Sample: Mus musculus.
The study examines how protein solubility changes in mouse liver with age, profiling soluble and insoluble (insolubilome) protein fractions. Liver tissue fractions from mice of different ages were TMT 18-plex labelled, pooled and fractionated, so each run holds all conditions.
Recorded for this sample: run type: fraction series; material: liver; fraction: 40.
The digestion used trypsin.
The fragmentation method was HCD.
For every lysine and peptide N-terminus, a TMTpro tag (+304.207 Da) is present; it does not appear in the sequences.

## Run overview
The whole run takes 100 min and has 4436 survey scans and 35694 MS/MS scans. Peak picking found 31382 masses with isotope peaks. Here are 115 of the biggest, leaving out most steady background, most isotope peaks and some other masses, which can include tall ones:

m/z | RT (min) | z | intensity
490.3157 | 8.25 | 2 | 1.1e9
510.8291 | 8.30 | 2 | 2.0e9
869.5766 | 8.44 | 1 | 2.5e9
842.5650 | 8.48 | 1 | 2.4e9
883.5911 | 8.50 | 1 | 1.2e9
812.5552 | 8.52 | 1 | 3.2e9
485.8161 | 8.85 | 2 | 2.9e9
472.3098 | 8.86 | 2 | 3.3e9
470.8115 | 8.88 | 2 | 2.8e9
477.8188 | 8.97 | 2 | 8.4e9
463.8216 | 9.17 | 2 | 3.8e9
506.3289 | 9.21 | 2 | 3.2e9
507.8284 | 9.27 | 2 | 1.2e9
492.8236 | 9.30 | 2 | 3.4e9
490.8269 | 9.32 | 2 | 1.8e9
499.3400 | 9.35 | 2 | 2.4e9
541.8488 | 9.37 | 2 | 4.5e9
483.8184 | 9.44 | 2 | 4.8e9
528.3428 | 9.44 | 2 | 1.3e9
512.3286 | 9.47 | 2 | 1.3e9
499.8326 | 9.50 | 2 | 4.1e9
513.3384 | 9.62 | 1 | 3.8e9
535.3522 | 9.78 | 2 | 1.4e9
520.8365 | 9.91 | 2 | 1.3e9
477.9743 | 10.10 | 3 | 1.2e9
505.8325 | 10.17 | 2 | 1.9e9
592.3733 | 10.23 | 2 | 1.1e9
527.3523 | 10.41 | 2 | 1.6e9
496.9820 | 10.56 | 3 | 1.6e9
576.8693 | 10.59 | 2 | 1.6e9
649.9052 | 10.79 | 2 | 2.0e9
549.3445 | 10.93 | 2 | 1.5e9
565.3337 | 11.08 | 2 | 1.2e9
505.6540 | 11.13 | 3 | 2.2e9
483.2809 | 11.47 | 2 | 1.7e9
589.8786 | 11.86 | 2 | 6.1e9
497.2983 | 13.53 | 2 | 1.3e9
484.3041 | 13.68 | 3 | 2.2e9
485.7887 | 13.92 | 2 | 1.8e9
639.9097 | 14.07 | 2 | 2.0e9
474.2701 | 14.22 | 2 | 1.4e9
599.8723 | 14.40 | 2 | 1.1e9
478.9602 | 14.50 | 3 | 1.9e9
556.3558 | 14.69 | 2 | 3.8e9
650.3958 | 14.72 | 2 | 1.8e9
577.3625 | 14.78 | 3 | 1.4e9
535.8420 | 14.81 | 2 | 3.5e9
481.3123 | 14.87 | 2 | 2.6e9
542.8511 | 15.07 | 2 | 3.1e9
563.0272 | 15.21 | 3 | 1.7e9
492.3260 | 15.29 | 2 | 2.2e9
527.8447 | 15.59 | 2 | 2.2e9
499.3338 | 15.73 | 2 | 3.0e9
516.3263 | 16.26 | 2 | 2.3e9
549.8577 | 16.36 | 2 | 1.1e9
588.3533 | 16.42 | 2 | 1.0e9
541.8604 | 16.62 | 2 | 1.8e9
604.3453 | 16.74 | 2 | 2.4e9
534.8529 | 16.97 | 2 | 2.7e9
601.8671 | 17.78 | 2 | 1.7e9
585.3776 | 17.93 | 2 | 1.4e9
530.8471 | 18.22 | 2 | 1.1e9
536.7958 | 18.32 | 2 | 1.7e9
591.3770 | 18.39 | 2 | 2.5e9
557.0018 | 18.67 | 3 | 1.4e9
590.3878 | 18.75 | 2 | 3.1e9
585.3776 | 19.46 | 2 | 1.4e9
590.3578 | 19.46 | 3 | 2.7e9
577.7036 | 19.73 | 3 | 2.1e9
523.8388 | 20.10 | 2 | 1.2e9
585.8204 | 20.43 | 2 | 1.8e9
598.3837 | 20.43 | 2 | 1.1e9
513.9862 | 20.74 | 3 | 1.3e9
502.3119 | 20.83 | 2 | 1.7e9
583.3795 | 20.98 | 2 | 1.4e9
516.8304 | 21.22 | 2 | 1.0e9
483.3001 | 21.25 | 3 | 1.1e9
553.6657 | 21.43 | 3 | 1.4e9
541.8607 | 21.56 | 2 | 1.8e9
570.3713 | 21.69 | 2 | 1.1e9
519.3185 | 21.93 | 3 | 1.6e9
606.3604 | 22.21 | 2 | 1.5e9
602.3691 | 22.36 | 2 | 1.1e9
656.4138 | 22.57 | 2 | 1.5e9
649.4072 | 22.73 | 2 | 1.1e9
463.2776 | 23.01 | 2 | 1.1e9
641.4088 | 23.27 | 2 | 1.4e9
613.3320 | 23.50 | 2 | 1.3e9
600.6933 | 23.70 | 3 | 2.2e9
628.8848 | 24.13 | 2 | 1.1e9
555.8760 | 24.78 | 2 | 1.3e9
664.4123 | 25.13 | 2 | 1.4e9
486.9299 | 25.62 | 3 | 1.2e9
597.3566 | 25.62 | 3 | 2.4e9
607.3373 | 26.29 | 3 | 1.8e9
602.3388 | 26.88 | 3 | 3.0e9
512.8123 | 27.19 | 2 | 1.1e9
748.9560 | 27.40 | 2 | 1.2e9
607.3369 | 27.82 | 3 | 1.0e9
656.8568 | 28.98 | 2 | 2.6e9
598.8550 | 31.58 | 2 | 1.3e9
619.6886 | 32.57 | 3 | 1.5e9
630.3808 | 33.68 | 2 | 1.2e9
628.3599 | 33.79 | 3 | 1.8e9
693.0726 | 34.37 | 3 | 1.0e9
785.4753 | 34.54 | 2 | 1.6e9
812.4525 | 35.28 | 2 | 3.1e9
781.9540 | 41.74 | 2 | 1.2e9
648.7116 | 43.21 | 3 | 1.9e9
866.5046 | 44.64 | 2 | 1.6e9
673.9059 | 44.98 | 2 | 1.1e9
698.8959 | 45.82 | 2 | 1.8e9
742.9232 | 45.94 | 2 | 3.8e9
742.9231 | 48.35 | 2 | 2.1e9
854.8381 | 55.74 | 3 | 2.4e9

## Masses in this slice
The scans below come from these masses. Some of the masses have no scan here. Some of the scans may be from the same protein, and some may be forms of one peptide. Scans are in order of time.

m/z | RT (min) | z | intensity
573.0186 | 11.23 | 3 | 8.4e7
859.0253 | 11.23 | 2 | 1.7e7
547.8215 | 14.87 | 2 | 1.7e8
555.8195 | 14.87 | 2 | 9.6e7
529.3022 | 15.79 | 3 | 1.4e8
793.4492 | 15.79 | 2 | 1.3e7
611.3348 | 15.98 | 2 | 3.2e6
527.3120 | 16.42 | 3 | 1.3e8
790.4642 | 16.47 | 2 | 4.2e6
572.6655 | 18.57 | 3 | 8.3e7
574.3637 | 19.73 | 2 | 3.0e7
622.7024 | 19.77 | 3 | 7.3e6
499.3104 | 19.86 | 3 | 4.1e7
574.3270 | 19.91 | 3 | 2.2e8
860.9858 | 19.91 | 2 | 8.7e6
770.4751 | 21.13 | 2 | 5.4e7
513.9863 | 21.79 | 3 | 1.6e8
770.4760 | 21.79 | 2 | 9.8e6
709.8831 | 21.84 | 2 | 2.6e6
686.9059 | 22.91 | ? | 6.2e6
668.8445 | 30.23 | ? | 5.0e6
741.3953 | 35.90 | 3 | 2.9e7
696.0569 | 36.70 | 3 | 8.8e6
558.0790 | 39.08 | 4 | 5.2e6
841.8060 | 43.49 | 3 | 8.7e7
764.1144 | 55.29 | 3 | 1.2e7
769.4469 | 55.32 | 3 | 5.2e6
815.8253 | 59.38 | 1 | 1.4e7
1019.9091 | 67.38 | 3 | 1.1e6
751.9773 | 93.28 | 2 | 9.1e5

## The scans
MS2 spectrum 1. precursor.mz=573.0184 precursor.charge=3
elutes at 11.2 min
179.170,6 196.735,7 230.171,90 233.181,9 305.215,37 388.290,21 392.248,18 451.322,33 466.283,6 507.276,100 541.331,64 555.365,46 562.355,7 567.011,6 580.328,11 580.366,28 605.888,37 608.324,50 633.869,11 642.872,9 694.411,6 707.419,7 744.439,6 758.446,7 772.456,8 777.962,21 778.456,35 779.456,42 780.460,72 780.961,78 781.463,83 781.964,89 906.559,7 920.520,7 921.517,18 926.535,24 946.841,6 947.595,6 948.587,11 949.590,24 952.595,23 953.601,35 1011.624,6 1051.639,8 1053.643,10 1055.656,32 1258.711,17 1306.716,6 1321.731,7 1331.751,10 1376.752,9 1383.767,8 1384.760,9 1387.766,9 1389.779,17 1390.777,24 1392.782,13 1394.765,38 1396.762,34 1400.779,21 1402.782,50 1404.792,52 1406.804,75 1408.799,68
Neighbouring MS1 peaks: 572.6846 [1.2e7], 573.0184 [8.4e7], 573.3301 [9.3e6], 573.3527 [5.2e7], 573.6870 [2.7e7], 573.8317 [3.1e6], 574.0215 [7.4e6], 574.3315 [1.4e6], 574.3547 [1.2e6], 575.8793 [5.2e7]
Rank 1: SDTPKEK
Confidence in the match: strong
Fragment matches:
451.322	y1
580.366	y2
555.365	y4++
605.888	y5++
392.248	b1
507.276	b2
608.324	b3
633.869	b6++
562.355	y2-H2O
580.328	a3
567.011	precursor-H2O+++
305.215	whole tag

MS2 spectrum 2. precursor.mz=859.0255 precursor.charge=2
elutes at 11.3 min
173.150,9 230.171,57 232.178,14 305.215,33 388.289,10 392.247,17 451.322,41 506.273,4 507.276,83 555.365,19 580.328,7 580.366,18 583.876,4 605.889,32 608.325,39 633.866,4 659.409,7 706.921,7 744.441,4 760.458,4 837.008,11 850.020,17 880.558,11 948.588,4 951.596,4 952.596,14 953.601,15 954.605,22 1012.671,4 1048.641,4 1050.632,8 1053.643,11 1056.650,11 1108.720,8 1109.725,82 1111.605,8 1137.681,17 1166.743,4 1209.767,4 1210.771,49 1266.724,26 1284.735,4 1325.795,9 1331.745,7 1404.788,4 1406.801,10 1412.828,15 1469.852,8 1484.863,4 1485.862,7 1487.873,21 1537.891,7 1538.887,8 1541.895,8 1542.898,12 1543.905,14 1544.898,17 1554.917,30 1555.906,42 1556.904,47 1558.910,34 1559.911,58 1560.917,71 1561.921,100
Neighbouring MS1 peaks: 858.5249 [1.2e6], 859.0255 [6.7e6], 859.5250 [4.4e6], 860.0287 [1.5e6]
The same neutral mass as scan 1, at another charge and at about the same time. Shared peaks include scan 1's b1, b2, b3, b6++, y1, y2, y4++ and y5++.
Rank 1: SDTPKEK
Confidence in the match: very strong
Fragment matches:
451.322	y1
580.366	y2
1012.671	y3
1109.725	y4
555.365	y4++
1210.771	y5
605.889	y5++
1325.795	y6
392.247	b1
507.276	b2
608.325	b3
1137.681	b5
1266.724	b6
633.866	b6++
580.328	a3
850.020	precursor-H2O++
659.409	int PKE
760.458	int TPKE
305.215	whole tag

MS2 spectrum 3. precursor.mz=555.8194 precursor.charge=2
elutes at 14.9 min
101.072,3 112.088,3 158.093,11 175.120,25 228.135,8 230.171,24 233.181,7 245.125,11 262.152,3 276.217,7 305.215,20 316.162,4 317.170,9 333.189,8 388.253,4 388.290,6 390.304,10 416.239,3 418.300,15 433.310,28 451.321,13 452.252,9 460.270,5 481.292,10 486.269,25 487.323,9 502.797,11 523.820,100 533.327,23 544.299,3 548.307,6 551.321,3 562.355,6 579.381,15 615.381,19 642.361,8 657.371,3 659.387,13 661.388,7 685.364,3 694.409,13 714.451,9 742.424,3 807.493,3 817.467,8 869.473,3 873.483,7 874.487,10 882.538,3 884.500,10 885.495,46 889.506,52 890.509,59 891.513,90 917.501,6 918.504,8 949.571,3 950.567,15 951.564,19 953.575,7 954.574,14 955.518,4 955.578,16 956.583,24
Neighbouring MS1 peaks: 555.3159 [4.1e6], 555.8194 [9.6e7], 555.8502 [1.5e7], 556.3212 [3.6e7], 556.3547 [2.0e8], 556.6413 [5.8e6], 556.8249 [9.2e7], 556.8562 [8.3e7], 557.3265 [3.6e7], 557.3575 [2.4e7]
Rank 1: M[+15.9949]VQVASR
Confidence in the match: strong
Fragment matches:
175.120	y1
262.152	y2
333.189	y3
659.387	y6
452.252	b1
551.321	b2
158.093	y1-NH3
245.125	y2-NH3
316.162	y3-NH3
642.361	y6-NH3
487.323	b2-CH4SO
615.381	b3-CH4SO
714.451	b4-CH4SO
918.504	b6-H2O
523.820	precursor-CH4SO++
101.072	imm. Q
112.088	imm. R-NH3
305.215	whole tag

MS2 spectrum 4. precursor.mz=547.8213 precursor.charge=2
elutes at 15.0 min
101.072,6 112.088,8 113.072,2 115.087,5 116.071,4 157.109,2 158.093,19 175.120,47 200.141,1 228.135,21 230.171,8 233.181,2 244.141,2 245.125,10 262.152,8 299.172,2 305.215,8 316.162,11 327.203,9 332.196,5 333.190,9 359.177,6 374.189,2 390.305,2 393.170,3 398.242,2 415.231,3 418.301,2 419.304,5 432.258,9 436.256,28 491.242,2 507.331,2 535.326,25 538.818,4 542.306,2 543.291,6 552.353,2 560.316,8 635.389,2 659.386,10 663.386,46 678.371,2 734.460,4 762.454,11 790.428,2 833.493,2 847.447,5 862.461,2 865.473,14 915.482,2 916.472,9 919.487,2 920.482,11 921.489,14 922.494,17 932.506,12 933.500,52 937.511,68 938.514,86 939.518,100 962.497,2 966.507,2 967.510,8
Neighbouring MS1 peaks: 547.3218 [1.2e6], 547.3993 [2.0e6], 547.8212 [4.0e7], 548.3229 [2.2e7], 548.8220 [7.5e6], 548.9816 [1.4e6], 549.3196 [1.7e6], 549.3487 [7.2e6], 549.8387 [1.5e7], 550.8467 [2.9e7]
Relative to scan 3, the neutral mass is about 16.00 Da lighter. Shared peaks include that scan's y1, y2, y3 and y6. Moved by the same mass: scan 3's b1 to 436.256, b2 to 535.326.
Rank 1: MVQVASR
Confidence in the match: very strong
Fragment matches:
175.120	y1
262.152	y2
333.190	y3
432.258	y4
560.316	y5
659.386	y6
436.256	b1
535.326	b2
663.386	b3
762.454	b4
833.493	b5
157.109	y1-H2O
158.093	y1-NH3
244.141	y2-H2O
245.125	y2-NH3
316.162	y3-NH3
415.231	y4-NH3
542.306	y5-H2O
543.291	y5-NH3
507.331	a2
635.389	a3
734.460	a4
538.818	precursor-H2O++
299.172	int QVA
327.203	int VQV
398.242	int VQVA
101.072	imm. Q
112.088	imm. R-NH3
305.215	whole tag

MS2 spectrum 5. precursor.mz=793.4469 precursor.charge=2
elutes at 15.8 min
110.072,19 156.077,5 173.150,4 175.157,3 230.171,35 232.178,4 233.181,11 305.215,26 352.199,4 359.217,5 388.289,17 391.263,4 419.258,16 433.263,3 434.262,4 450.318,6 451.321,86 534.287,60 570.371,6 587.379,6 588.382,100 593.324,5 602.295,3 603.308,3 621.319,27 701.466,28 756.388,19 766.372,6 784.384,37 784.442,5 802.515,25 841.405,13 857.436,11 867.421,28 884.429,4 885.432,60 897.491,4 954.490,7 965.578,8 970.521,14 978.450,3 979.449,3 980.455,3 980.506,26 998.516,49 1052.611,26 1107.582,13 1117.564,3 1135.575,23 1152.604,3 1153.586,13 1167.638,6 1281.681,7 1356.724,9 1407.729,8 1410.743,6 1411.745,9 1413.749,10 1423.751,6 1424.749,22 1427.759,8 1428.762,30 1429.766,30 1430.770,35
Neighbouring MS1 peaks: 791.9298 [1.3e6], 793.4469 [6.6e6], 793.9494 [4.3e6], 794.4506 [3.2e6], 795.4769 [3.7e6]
Rank 1: NDSYTLHK
Confidence in the match: very strong
Fragment matches:
451.321	y1
588.382	y2
701.466	y3
802.515	y4
965.578	y5
1052.611	y6
1167.638	y7
419.258	b1
534.287	b2
621.319	b3
784.384	b4
885.432	b5
998.516	b6
1135.575	b7
570.371	y2-H2O
603.308	b3-H2O
766.372	b4-H2O
867.421	b5-H2O
980.506	b6-H2O
1117.564	b7-H2O
391.263	a1
593.324	a3
756.388	a4
857.436	a5
970.521	a6
1107.582	a7
784.442	precursor-H2O++
352.199	int TLH
110.072	imm. H
305.215	whole tag

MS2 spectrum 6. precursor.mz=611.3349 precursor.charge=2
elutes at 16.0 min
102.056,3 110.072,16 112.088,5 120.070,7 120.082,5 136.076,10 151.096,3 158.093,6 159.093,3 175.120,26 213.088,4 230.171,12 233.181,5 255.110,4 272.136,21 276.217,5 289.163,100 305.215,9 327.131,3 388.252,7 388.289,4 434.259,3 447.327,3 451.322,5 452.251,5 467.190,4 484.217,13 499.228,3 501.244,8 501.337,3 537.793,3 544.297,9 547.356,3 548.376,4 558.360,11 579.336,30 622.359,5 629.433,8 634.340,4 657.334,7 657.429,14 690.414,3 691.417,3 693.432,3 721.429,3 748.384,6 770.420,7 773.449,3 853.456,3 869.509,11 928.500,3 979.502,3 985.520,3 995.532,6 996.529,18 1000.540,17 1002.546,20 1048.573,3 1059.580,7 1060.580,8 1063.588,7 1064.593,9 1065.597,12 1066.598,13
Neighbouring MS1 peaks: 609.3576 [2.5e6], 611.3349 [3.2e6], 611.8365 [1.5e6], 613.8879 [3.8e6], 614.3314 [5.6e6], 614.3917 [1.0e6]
Rank 1: M[+15.9949]LGVPDNR
Confidence in the match: very strong
Fragment matches:
175.120	y1
289.163	y2
501.244	y4
657.334	y6
770.420	y7
452.251	b1
622.359	b3
721.429	b4
158.093	y1-NH3
272.136	y2-NH3
484.217	y4-NH3
501.337	b2-CH4SO
558.360	b3-CH4SO
657.429	b4-CH4SO
869.509	b6-CH4SO
693.432	a4
579.336	precursor-CH4SO++
327.131	int PDN
112.088	imm. R-NH3
305.215	whole tag

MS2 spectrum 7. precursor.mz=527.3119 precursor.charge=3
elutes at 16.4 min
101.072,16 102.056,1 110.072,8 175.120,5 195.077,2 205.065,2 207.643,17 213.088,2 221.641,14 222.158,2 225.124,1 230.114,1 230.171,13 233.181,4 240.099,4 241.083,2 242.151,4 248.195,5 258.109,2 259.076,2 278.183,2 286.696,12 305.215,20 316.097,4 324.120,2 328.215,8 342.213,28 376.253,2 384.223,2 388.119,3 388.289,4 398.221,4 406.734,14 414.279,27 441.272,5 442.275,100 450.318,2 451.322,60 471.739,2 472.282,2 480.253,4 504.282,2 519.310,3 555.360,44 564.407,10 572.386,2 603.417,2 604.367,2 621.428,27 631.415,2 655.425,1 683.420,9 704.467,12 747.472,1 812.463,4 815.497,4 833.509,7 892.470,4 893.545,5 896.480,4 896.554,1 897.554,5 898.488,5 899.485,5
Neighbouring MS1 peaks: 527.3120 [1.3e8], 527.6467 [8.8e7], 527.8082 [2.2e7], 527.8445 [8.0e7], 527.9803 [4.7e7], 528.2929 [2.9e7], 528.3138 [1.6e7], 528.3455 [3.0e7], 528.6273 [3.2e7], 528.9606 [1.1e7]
Rank 1: HLQEM[+15.9949]GLK
Confidence in the match: very strong
Fragment matches:
451.322	y1
564.407	y2
621.428	y3
442.275	b1
221.641	b1++
555.360	b2
278.183	b2++
683.420	b3
342.213	b3++
812.463	b4
406.734	b4++
480.253	b5++
603.417	y3-H2O
704.467	y4-CH4SO
833.509	y5-CH4SO
504.282	y6-H2O++
398.221	b4-NH3++
471.739	b5-NH3++
414.279	a1
655.425	a3
205.065	int M[+15.9949]G
230.114	int QE-CO
240.099	int QE-H2O
242.151	int LQ
258.109	int QE
101.072	imm. Q
102.056	imm. E
110.072	imm. H
305.215	whole tag

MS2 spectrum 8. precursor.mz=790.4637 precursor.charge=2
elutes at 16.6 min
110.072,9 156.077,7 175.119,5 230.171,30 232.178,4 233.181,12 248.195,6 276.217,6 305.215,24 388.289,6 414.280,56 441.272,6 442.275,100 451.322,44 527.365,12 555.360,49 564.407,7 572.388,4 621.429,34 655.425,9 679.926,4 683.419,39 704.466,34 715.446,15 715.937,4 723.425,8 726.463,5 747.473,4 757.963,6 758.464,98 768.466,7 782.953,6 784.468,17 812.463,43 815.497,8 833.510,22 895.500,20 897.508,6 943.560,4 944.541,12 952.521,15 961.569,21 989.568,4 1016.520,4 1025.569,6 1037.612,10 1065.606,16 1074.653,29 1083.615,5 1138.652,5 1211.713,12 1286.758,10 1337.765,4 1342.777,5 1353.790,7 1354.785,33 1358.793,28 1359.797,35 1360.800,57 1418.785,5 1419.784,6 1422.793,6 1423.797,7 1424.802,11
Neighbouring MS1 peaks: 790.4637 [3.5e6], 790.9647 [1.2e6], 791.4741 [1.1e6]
The same neutral mass as scan 7, in a different charge state and at about the same time. Shared peaks include scan 7's b1, b2, b3, b4, y1, y2 and y3.
Rank 1: HLQEM[+15.9949]GLK
Confidence in the match: very strong
Fragment matches:
451.322	y1
564.407	y2
621.429	y3
768.466	y4
897.508	y5
1025.569	y6
1138.652	y7
442.275	b1
555.360	b2
683.419	b3
812.463	b4
1016.520	b6
704.466	y4-CH4SO
833.510	y5-CH4SO
961.569	y6-CH4SO
1074.653	y7-CH4SO
895.500	b5-CH4SO
952.521	b6-CH4SO
1065.606	b7-CH4SO
414.280	a1
527.365	a2
655.425	a3
784.468	a4
758.464	precursor-CH4SO++
110.072	imm. H
305.215	whole tag

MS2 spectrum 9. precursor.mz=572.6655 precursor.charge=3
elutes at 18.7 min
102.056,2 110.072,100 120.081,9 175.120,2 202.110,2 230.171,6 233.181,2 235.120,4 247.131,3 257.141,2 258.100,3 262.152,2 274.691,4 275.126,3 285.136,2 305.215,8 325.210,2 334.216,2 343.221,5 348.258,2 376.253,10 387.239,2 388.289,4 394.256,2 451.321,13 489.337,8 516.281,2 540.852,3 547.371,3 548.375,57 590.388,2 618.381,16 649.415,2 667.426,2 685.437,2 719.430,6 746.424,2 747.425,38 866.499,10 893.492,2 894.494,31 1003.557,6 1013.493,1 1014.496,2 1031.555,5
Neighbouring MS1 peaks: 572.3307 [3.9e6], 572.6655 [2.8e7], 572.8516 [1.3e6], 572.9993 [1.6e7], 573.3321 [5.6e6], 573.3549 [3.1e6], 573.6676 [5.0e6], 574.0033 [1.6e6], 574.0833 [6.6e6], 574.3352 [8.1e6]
Rank 1: ALEEFHHPK
Confidence in the match: very strong
Fragment matches:
451.321	y1
548.375	y2
274.691	y2++
685.437	y3
343.221	y3++
376.253	b1
489.337	b2
618.381	b3
747.425	b4
894.494	b5
1031.555	b6
516.281	b6++
667.426	y3-H2O
348.258	a1
590.388	a3
719.430	a4
866.499	a5
1003.557	a6
235.120	int HP
247.131	int HH-CO
257.141	int FH-CO
275.126	int HH
285.136	int FH
102.056	imm. E
110.072	imm. H
120.081	imm. F
305.215	whole tag

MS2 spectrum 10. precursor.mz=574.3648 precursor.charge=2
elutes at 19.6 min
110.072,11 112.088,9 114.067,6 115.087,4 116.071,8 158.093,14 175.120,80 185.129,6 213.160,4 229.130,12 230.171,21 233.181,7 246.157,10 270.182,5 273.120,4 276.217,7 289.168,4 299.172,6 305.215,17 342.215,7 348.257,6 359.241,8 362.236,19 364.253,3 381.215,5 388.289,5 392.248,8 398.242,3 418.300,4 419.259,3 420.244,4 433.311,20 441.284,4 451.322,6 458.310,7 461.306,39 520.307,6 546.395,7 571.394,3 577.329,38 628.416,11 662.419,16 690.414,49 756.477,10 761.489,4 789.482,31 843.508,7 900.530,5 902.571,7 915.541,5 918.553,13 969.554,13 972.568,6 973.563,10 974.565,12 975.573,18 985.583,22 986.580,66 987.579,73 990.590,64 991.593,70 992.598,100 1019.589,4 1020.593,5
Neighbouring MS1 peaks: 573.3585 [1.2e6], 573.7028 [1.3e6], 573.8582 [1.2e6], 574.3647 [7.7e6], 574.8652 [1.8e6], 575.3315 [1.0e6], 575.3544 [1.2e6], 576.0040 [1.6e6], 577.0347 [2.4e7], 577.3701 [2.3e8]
Rank 1: SQGIVLAR
Confidence in the match: very strong
Fragment matches:
175.120	y1
246.157	y2
359.241	y3
458.310	y4
571.394	y5
628.416	y6
756.477	y7
392.248	b1
520.307	b2
577.329	b3
690.414	b4
789.482	b5
902.571	b6
158.093	y1-NH3
229.130	y2-NH3
342.215	y3-NH3
441.284	y4-NH3
364.253	a1
662.419	a4
761.489	a5
270.182	int GIV
299.172	int QGI
398.242	int QGIV
112.088	imm. R-NH3
305.215	whole tag

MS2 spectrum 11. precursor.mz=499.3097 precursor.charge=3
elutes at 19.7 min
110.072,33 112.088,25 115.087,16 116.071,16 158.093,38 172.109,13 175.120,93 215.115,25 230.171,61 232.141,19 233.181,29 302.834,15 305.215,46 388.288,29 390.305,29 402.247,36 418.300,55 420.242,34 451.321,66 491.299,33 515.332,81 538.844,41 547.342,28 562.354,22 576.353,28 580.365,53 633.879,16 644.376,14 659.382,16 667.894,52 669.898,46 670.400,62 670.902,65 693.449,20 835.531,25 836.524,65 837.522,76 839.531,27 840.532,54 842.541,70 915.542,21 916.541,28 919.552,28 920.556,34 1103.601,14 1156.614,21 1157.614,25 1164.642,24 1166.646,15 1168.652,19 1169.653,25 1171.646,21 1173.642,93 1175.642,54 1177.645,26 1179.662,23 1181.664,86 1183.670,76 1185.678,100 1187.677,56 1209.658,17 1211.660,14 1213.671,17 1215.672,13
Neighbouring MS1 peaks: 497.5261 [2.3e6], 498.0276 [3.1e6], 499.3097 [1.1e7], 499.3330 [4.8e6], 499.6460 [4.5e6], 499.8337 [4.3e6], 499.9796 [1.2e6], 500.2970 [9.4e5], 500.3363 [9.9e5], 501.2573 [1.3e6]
Rank 1: DKELGLGR
Confidence in the match: very strong
Fragment matches:
175.120	y1
232.141	y2
402.247	y4
515.332	y5
644.376	y6
538.844	y7++
420.242	b1
491.299	b3++
576.353	b5++
158.093	y1-NH3
215.115	y2-NH3
112.088	imm. R-NH3
305.215	whole tag

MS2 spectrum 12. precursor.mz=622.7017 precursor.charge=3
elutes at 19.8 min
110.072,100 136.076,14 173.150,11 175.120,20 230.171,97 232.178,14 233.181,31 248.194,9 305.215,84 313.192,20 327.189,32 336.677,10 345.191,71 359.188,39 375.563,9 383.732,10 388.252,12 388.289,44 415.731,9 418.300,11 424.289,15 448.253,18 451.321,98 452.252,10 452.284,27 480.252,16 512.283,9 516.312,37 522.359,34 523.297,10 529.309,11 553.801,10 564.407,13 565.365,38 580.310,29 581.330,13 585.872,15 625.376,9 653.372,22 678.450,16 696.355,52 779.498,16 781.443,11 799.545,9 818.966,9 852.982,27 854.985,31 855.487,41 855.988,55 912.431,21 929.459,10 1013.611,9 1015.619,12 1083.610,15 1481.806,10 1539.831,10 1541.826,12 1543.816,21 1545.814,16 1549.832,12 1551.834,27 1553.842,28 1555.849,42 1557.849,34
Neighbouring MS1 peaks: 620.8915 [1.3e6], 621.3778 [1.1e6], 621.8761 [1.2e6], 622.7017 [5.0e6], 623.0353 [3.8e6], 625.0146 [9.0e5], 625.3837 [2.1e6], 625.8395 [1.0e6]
Rank 1: FEDSEKAK
Confidence in the match: very strong
Fragment matches:
451.321	y1
522.359	y2
585.872	y5++
452.284	b1
581.330	b2
696.355	b3
912.431	b5
424.289	a1
305.215	whole tag

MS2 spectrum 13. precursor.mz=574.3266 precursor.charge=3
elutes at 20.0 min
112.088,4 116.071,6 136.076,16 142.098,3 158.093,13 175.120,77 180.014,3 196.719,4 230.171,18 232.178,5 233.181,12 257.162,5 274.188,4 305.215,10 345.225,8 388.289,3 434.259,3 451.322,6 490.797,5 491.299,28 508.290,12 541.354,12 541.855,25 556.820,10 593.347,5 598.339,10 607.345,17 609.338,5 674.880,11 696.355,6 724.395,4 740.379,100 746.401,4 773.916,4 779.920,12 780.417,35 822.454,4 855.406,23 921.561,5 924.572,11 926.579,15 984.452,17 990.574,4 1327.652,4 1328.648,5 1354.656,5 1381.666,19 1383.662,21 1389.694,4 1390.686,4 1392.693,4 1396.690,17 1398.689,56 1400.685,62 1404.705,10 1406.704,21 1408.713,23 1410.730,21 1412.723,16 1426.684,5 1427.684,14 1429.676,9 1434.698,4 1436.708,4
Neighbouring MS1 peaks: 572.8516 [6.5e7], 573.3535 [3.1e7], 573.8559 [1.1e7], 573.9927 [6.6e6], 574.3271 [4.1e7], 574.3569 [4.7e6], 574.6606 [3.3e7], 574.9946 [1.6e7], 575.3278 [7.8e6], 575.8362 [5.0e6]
Rank 1: KEDMTYAVR
Confidence in the match: very strong
Fragment matches:
175.120	y1
274.188	y2
345.225	y3
508.290	y4
609.338	y5
740.379	y6
855.406	y7
984.452	y8
491.299	b3++
556.820	b4++
607.345	b5++
724.395	b7++
158.093	y1-NH3
257.162	y2-NH3
598.339	b5-H2O++
112.088	imm. R-NH3
136.076	imm. Y
305.215	whole tag

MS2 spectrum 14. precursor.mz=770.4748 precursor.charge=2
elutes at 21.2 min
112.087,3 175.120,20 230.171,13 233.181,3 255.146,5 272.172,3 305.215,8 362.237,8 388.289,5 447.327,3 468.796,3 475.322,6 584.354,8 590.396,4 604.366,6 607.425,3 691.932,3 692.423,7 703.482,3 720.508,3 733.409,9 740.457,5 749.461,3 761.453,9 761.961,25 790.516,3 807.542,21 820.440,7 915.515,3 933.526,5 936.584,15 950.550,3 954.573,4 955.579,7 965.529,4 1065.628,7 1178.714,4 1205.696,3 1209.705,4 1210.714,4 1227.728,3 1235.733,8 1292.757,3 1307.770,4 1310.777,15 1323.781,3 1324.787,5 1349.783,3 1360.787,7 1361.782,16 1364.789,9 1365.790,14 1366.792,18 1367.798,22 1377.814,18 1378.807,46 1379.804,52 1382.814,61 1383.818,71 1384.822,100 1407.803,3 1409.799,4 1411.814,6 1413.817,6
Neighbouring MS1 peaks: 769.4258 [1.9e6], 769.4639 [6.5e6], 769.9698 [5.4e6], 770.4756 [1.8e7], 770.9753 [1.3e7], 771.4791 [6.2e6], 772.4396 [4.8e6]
Rank 1: GIEESLKR
Confidence in the match: very strong
Fragment matches:
175.120	y1
607.425	y2
720.508	y3
807.542	y4
936.584	y5
468.796	y5++
1065.628	y6
1178.714	y7
362.237	b1
475.322	b2
604.366	b3
733.409	b4
820.440	b5
933.526	b6
590.396	y2-NH3
703.482	y3-NH3
790.516	y4-NH3
915.515	b6-H2O
447.327	a2
761.961	precursor-NH3++
112.087	imm. R-NH3
305.215	whole tag

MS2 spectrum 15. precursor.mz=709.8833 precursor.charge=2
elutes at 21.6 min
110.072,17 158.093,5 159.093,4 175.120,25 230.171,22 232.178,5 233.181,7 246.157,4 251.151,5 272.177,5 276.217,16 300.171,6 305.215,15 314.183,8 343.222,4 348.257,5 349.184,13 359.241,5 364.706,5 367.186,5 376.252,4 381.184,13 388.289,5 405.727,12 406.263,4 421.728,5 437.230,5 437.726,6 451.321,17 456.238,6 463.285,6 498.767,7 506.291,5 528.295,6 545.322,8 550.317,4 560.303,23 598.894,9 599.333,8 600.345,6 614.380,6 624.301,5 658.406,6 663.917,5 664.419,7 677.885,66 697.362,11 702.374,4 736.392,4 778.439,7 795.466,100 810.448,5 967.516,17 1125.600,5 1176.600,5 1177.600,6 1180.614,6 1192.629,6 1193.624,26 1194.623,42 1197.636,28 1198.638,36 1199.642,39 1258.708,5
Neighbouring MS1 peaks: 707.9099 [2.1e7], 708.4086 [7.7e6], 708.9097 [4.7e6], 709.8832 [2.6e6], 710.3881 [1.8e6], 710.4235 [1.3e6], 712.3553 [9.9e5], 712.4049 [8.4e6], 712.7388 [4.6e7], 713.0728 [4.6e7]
Rank 1: M[+15.9949]GDHLWIAR
Confidence in the match: very strong
Fragment matches:
175.120	y1
246.157	y2
359.241	y3
545.322	y4
658.406	y5
795.466	y6
967.516	y8
624.301	b3
381.184	b4++
437.726	b5++
158.093	y1-NH3
528.295	y4-NH3
778.439	y6-NH3
560.303	b3-CH4SO
697.362	b4-CH4SO
810.448	b5-CH4SO
677.885	precursor-CH4SO++
437.230	int HLW
550.317	int HLWI
110.072	imm. H
159.093	imm. W
305.215	whole tag

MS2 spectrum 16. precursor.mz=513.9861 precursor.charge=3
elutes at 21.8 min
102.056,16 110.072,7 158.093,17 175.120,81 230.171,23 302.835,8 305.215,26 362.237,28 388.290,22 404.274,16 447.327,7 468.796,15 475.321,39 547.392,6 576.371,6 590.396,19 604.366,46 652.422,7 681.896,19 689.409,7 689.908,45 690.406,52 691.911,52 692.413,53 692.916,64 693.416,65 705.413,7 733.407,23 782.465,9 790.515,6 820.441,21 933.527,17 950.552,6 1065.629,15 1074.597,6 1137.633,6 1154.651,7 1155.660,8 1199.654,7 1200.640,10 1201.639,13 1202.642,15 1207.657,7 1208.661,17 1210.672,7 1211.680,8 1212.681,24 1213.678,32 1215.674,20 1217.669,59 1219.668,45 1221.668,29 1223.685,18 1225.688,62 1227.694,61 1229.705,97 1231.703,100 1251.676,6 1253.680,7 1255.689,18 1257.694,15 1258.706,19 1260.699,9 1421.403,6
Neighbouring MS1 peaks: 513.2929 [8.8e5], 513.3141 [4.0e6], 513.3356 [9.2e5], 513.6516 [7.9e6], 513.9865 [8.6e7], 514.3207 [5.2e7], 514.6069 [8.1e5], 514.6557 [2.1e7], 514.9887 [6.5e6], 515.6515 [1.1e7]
Same neutral mass as scan 14, in a different charge state. Recurring here: that scan's b2, b3, b4, b5, b6, y1, y5++ and y6.
Rank 1: GIEESLKR
Confidence in the match: very strong
Fragment matches:
175.120	y1
404.274	y4++
468.796	y5++
1065.629	y6
362.237	b1
475.321	b2
604.366	b3
733.407	b4
820.441	b5
933.527	b6
158.093	y1-NH3
590.396	y2-NH3
790.515	y4-NH3
447.327	a2
576.371	a3
705.413	a4
102.056	imm. E
305.215	whole tag

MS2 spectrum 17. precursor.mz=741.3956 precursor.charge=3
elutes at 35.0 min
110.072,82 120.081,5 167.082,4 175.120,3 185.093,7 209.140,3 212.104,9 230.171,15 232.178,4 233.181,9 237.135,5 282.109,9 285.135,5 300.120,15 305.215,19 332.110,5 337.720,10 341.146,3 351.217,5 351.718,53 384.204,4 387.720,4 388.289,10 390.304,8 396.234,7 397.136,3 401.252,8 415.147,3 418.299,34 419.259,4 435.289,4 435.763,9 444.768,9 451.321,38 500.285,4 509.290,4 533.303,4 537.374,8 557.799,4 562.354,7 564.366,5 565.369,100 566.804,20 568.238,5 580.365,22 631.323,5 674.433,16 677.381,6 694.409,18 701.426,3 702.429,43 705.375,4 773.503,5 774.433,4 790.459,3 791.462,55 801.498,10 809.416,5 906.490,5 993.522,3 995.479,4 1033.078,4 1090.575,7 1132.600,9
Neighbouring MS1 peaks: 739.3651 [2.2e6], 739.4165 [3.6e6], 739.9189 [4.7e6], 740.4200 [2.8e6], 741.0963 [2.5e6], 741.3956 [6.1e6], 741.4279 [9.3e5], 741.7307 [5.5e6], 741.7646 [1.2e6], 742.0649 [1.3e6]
Rank 1: LFHVSEDPSDPNEK
Confidence in the match: very strong
Fragment matches:
451.321	y1
580.365	y2
694.409	y3
791.462	y4
396.234	y4++
906.490	y5
993.522	y6
1090.575	y7
418.299	b1
565.369	b2
702.429	b3
351.718	b3++
801.498	b4
401.252	b4++
444.768	b5++
509.290	b6++
1132.600	b7
566.804	b7++
562.354	y2-H2O
677.381	y3-NH3
774.433	y4-NH3
387.720	y4-NH3++
435.763	b5-H2O++
500.285	b6-H2O++
557.799	b7-H2O++
390.304	a1
537.374	a2
674.433	a3
773.503	a4
167.082	int PS-H2O
185.093	int PS
209.140	int HV-CO
212.104	int PN
237.135	int HV
282.109	int DPS-H2O
285.135	int FH
300.120	int DPS
332.110	int SED
341.146	int PNE
384.204	int FHV
415.147	int DPSD
110.072	imm. H
120.081	imm. F
305.215	whole tag

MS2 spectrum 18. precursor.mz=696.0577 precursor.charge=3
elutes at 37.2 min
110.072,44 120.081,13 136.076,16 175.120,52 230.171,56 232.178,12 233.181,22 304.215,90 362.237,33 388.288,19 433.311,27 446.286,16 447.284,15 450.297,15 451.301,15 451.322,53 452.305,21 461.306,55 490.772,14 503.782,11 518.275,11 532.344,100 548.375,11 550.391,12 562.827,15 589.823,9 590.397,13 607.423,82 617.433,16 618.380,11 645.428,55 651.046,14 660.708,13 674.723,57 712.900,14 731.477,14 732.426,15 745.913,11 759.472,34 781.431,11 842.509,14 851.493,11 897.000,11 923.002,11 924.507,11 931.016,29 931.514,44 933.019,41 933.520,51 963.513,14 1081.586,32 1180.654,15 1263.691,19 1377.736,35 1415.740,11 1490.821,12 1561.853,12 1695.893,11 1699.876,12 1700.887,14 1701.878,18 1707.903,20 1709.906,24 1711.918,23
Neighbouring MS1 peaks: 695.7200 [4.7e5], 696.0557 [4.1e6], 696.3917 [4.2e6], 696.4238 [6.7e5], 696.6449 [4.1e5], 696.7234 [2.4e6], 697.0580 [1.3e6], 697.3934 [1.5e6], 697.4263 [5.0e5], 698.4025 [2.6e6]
Rank 1: GVAINM[+15.9949]VTEEDKR
Confidence in the match: very strong
Fragment matches:
175.120	y1
607.423	y2
304.215	y2++
851.493	y4
490.772	y5++
1081.586	y6
1180.654	y7
362.237	b1
461.306	b2
532.344	b3
645.428	b4
759.472	b5
590.397	y2-NH3
963.513	y5-NH3
1263.691	y8-CH4SO
1377.736	y9-CH4SO
1490.821	y10-CH4SO
1561.853	y11-CH4SO
1707.903	y12-NH3
842.509	b6-CH4SO
1415.740	b11-CH4SO
433.311	a2
617.433	a4
731.477	a5
674.723	precursor-CH4SO+++

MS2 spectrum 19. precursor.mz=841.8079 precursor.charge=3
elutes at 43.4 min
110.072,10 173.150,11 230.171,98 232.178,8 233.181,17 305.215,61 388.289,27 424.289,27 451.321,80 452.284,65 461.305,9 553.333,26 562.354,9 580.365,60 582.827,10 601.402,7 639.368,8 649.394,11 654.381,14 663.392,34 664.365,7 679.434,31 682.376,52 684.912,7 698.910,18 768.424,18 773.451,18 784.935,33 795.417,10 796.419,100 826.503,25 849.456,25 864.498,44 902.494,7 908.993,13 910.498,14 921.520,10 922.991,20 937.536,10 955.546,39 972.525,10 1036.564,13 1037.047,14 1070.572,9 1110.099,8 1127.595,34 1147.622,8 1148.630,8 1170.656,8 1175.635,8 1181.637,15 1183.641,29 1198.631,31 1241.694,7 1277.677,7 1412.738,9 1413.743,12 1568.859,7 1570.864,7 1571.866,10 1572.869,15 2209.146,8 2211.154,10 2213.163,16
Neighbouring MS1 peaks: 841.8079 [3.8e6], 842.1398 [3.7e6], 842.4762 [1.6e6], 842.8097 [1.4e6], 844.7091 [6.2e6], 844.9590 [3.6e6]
Rank 1: FTENPKAGDEFVEK
Confidence in the match: very strong
Fragment matches:
451.321	y1
580.365	y2
679.434	y3
826.503	y4
955.546	y5
1070.572	y6
1127.595	y7
1198.631	y8
864.498	y10++
921.520	y11++
1036.564	y13++
452.284	b1
553.333	b2
682.376	b3
796.419	b4
663.392	b6++
698.910	b7++
1568.859	b9
784.935	b9++
849.456	b10++
922.991	b11++
972.525	b12++
1037.047	b13++
562.354	y2-H2O
937.536	y5-H2O
664.365	b3-H2O
424.289	a1
654.381	a3
768.424	a4
601.402	int PKA
773.451	int ENPK
902.494	int PKAGDE
305.215	whole tag

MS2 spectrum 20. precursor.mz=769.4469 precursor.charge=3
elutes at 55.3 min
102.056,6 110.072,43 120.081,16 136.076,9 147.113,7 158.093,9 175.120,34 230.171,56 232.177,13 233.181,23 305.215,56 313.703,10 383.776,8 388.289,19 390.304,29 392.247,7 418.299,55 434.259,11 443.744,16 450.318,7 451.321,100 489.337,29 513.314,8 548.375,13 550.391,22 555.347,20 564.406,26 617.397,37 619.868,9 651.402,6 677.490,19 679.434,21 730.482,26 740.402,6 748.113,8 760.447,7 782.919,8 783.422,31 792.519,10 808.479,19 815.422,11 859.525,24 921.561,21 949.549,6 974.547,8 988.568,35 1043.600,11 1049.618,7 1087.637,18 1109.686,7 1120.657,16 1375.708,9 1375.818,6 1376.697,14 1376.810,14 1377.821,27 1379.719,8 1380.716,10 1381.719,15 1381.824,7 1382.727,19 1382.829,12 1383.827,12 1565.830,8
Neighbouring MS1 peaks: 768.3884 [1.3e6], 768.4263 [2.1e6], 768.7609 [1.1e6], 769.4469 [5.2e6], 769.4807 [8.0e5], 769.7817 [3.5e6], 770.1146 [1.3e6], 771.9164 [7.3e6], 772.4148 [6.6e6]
Rank 1: GKISDEM[+15.9949]EDIIK
Confidence in the match: very strong
Fragment matches:
451.321	y1
564.406	y2
677.490	y3
792.519	y4
921.561	y5
1109.686	b5
555.347	b5++
619.868	b6++
815.422	b9++
1565.830	b9-CH4SO
748.113	precursor-CH4SO+++
102.056	imm. E
305.215	whole tag

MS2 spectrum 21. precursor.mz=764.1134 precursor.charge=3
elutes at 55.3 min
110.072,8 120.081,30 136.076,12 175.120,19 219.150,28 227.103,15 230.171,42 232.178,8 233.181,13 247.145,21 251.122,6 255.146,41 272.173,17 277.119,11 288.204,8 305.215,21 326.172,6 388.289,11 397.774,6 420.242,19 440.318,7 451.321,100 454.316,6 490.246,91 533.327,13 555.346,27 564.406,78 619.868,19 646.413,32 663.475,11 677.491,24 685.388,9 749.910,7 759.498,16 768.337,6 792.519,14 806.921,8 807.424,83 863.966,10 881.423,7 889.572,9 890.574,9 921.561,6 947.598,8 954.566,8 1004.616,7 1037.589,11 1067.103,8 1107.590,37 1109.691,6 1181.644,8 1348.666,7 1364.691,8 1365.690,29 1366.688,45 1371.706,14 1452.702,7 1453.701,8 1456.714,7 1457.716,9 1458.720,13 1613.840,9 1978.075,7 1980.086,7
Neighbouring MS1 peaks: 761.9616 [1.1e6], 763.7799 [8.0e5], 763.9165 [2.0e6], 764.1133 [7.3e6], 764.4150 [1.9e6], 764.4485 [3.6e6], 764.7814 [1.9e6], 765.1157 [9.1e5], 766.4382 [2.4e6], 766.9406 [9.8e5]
Against scan 20, this peptide measures about 16.00 Da lighter. Recurring here: that scan's b5, b5++, b6++, y1, y2, y3, y4 and y5. Shifted by that mass, divided by the ion's charge: that scan's b9++ to 807.424.
Rank 1: GKISDEMEDIIK
Confidence in the match: very strong
Fragment matches:
451.321	y1
564.406	y2
677.491	y3
792.519	y4
921.561	y5
1181.644	y7
397.774	b2++
454.316	b3++
1109.691	b5
555.346	b5++
619.868	b6++
685.388	b7++
749.910	b8++
1613.840	b9
807.424	b9++
863.966	b10++
1365.690	y9-H2O
1366.688	y9-NH3
305.215	whole tag
Likely interfering peptide: DLLIYDSMPR (2+, m/z 763.91): y1 175.120, y2 272.173, y4 490.246, b2 533.327, b3 646.413, b4 759.498, y6 768.337, y7 881.423, b6 1037.589, y9 1107.590

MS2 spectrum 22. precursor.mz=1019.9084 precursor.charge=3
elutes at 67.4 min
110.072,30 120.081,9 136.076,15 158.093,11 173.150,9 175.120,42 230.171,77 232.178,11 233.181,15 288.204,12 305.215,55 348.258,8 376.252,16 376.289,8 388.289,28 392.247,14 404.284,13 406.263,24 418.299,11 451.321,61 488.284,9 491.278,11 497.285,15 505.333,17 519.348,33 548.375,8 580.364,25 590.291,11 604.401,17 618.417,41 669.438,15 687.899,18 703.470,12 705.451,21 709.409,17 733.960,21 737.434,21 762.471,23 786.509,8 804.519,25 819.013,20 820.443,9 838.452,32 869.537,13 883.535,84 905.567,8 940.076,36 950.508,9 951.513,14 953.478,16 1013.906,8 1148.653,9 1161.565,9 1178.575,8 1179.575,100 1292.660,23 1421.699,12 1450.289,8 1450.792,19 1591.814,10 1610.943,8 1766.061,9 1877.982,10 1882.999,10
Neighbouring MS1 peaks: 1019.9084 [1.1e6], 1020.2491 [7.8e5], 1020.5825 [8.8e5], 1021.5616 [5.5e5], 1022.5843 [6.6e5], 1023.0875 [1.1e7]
Rank 1: TLVSVTKEGLELPEDEEEK
Confidence in the match: very strong
Fragment matches:
451.321	y1
580.364	y2
709.409	y3
838.452	y4
953.478	y5
1179.575	y7
590.291	y7++
1292.660	y8
1421.699	y9
1591.814	y11
406.263	b1
519.348	b2
618.417	b3
705.451	b4
804.519	b5
905.567	b6
669.438	b7++
733.960	b8++
762.471	b9++
819.013	b10++
1766.061	b11
883.535	b11++
940.076	b12++
820.443	y4-H2O
1161.565	y7-H2O
786.509	b5-H2O
1013.906	precursor-H2O+++
305.215	whole tag

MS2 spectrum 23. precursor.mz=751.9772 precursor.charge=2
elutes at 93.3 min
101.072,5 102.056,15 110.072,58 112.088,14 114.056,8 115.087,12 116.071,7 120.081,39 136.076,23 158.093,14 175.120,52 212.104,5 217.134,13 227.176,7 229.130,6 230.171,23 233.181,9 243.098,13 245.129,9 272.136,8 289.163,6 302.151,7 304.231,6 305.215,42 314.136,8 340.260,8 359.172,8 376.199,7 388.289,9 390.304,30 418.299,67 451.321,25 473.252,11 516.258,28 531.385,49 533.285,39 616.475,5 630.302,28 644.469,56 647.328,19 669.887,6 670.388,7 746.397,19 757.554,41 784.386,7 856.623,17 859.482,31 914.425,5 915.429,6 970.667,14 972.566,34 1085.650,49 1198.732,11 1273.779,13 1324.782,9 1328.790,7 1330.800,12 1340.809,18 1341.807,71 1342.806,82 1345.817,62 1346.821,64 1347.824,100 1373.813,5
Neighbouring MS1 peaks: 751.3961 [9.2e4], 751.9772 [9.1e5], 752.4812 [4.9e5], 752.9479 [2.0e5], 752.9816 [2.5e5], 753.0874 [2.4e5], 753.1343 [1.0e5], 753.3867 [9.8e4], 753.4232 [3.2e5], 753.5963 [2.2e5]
Rank 1: LLILVNPFGGR
Confidence in the match: very strong
Fragment matches:
175.120	y1
289.163	y3
533.285	y5
647.328	y6
746.397	y7
859.482	y8
972.566	y9
1085.650	y10
418.299	b1
531.385	b2
644.469	b3
757.554	b4
856.623	b5
970.667	b6
158.093	y1-NH3
272.136	y3-NH3
516.258	y5-NH3
630.302	y6-NH3
390.304	a1
616.475	a3
212.104	int NP
217.134	int PF-CO
227.176	int LI
245.129	int PF
302.151	int PFG
340.260	int LIL
359.172	int NPF
112.088	imm. R-NH3
120.081	imm. F
305.215	whole tag

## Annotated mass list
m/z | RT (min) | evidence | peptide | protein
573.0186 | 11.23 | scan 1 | SDTPKEK | Srpra
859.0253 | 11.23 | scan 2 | SDTPKEK | Srpra
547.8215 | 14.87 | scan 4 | MVQVASR | Xdh
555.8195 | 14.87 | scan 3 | M[+15.9949]VQVASR | Xdh
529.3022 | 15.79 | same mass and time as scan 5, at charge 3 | NDSYTLHK | Psmc5
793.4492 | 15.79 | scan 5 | NDSYTLHK | Psmc5
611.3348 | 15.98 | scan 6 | M[+15.9949]LGVPDNR | Xdh
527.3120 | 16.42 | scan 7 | HLQEM[+15.9949]GLK | Agxt
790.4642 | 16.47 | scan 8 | HLQEM[+15.9949]GLK | Agxt
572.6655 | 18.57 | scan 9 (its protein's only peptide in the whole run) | ALEEFHHPK | Hykk (rests on one peptide)
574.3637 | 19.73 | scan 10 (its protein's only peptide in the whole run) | SQGIVLAR | Cyp2d22 (rests on one peptide)
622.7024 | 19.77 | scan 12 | FEDSEKAK | Srpra
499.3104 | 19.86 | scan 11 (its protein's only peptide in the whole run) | DKELGLGR | Capn1 (rests on one peptide)
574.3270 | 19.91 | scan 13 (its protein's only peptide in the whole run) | KEDMTYAVR | Srsf1 (rests on one peptide)
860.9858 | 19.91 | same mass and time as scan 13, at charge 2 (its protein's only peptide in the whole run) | KEDMTYAVR | Srsf1 (rests on one peptide)
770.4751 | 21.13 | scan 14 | GIEESLKR | Hadh
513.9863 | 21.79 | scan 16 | GIEESLKR | Hadh
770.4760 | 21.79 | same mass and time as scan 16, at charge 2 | GIEESLKR | Hadh
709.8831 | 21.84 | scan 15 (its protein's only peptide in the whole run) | M[+15.9949]GDHLWIAR | Glul (rests on one peptide)
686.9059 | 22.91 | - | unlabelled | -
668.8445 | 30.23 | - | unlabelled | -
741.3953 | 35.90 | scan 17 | LFHVSEDPSDPNEK | Agl
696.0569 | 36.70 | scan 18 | GVAINM[+15.9949]VTEEDKR | Eif4a1
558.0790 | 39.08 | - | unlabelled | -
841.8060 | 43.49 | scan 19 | FTENPKAGDEFVEK | Hadh
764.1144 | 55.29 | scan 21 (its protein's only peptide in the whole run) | GKISDEMEDIIK | Ggct (rests on one peptide)
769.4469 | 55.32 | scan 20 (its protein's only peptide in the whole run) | GKISDEM[+15.9949]EDIIK | Ggct (rests on one peptide)
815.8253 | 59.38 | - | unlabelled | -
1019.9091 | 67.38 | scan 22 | TLVSVTKEGLELPEDEEEK | Hsp90aa1
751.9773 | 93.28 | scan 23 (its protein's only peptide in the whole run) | LLILVNPFGGR | Sphk2 (rests on one peptide)

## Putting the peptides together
- Scans 1, 2 and 12: 2 peptides of Signal recognition particle receptor subunit alpha (Srpra, Q9DBG7). These scans cover residues 139-146 and 233-239 of its 636 residues.
- Scans 3, 4 and 6: 2 peptides of Xanthine dehydrogenase/oxidase (Xdh, Q00519). These scans cover residues 782-789 and 1049-1055 of its 1335 residues.
- Scans 14, 16 and 19: 2 peptides of Hydroxyacyl-coenzyme A dehydrogenase, mitochondrial (Hadh, Q61425). These scans cover residues 69-76 and 82-95 of its 314 residues.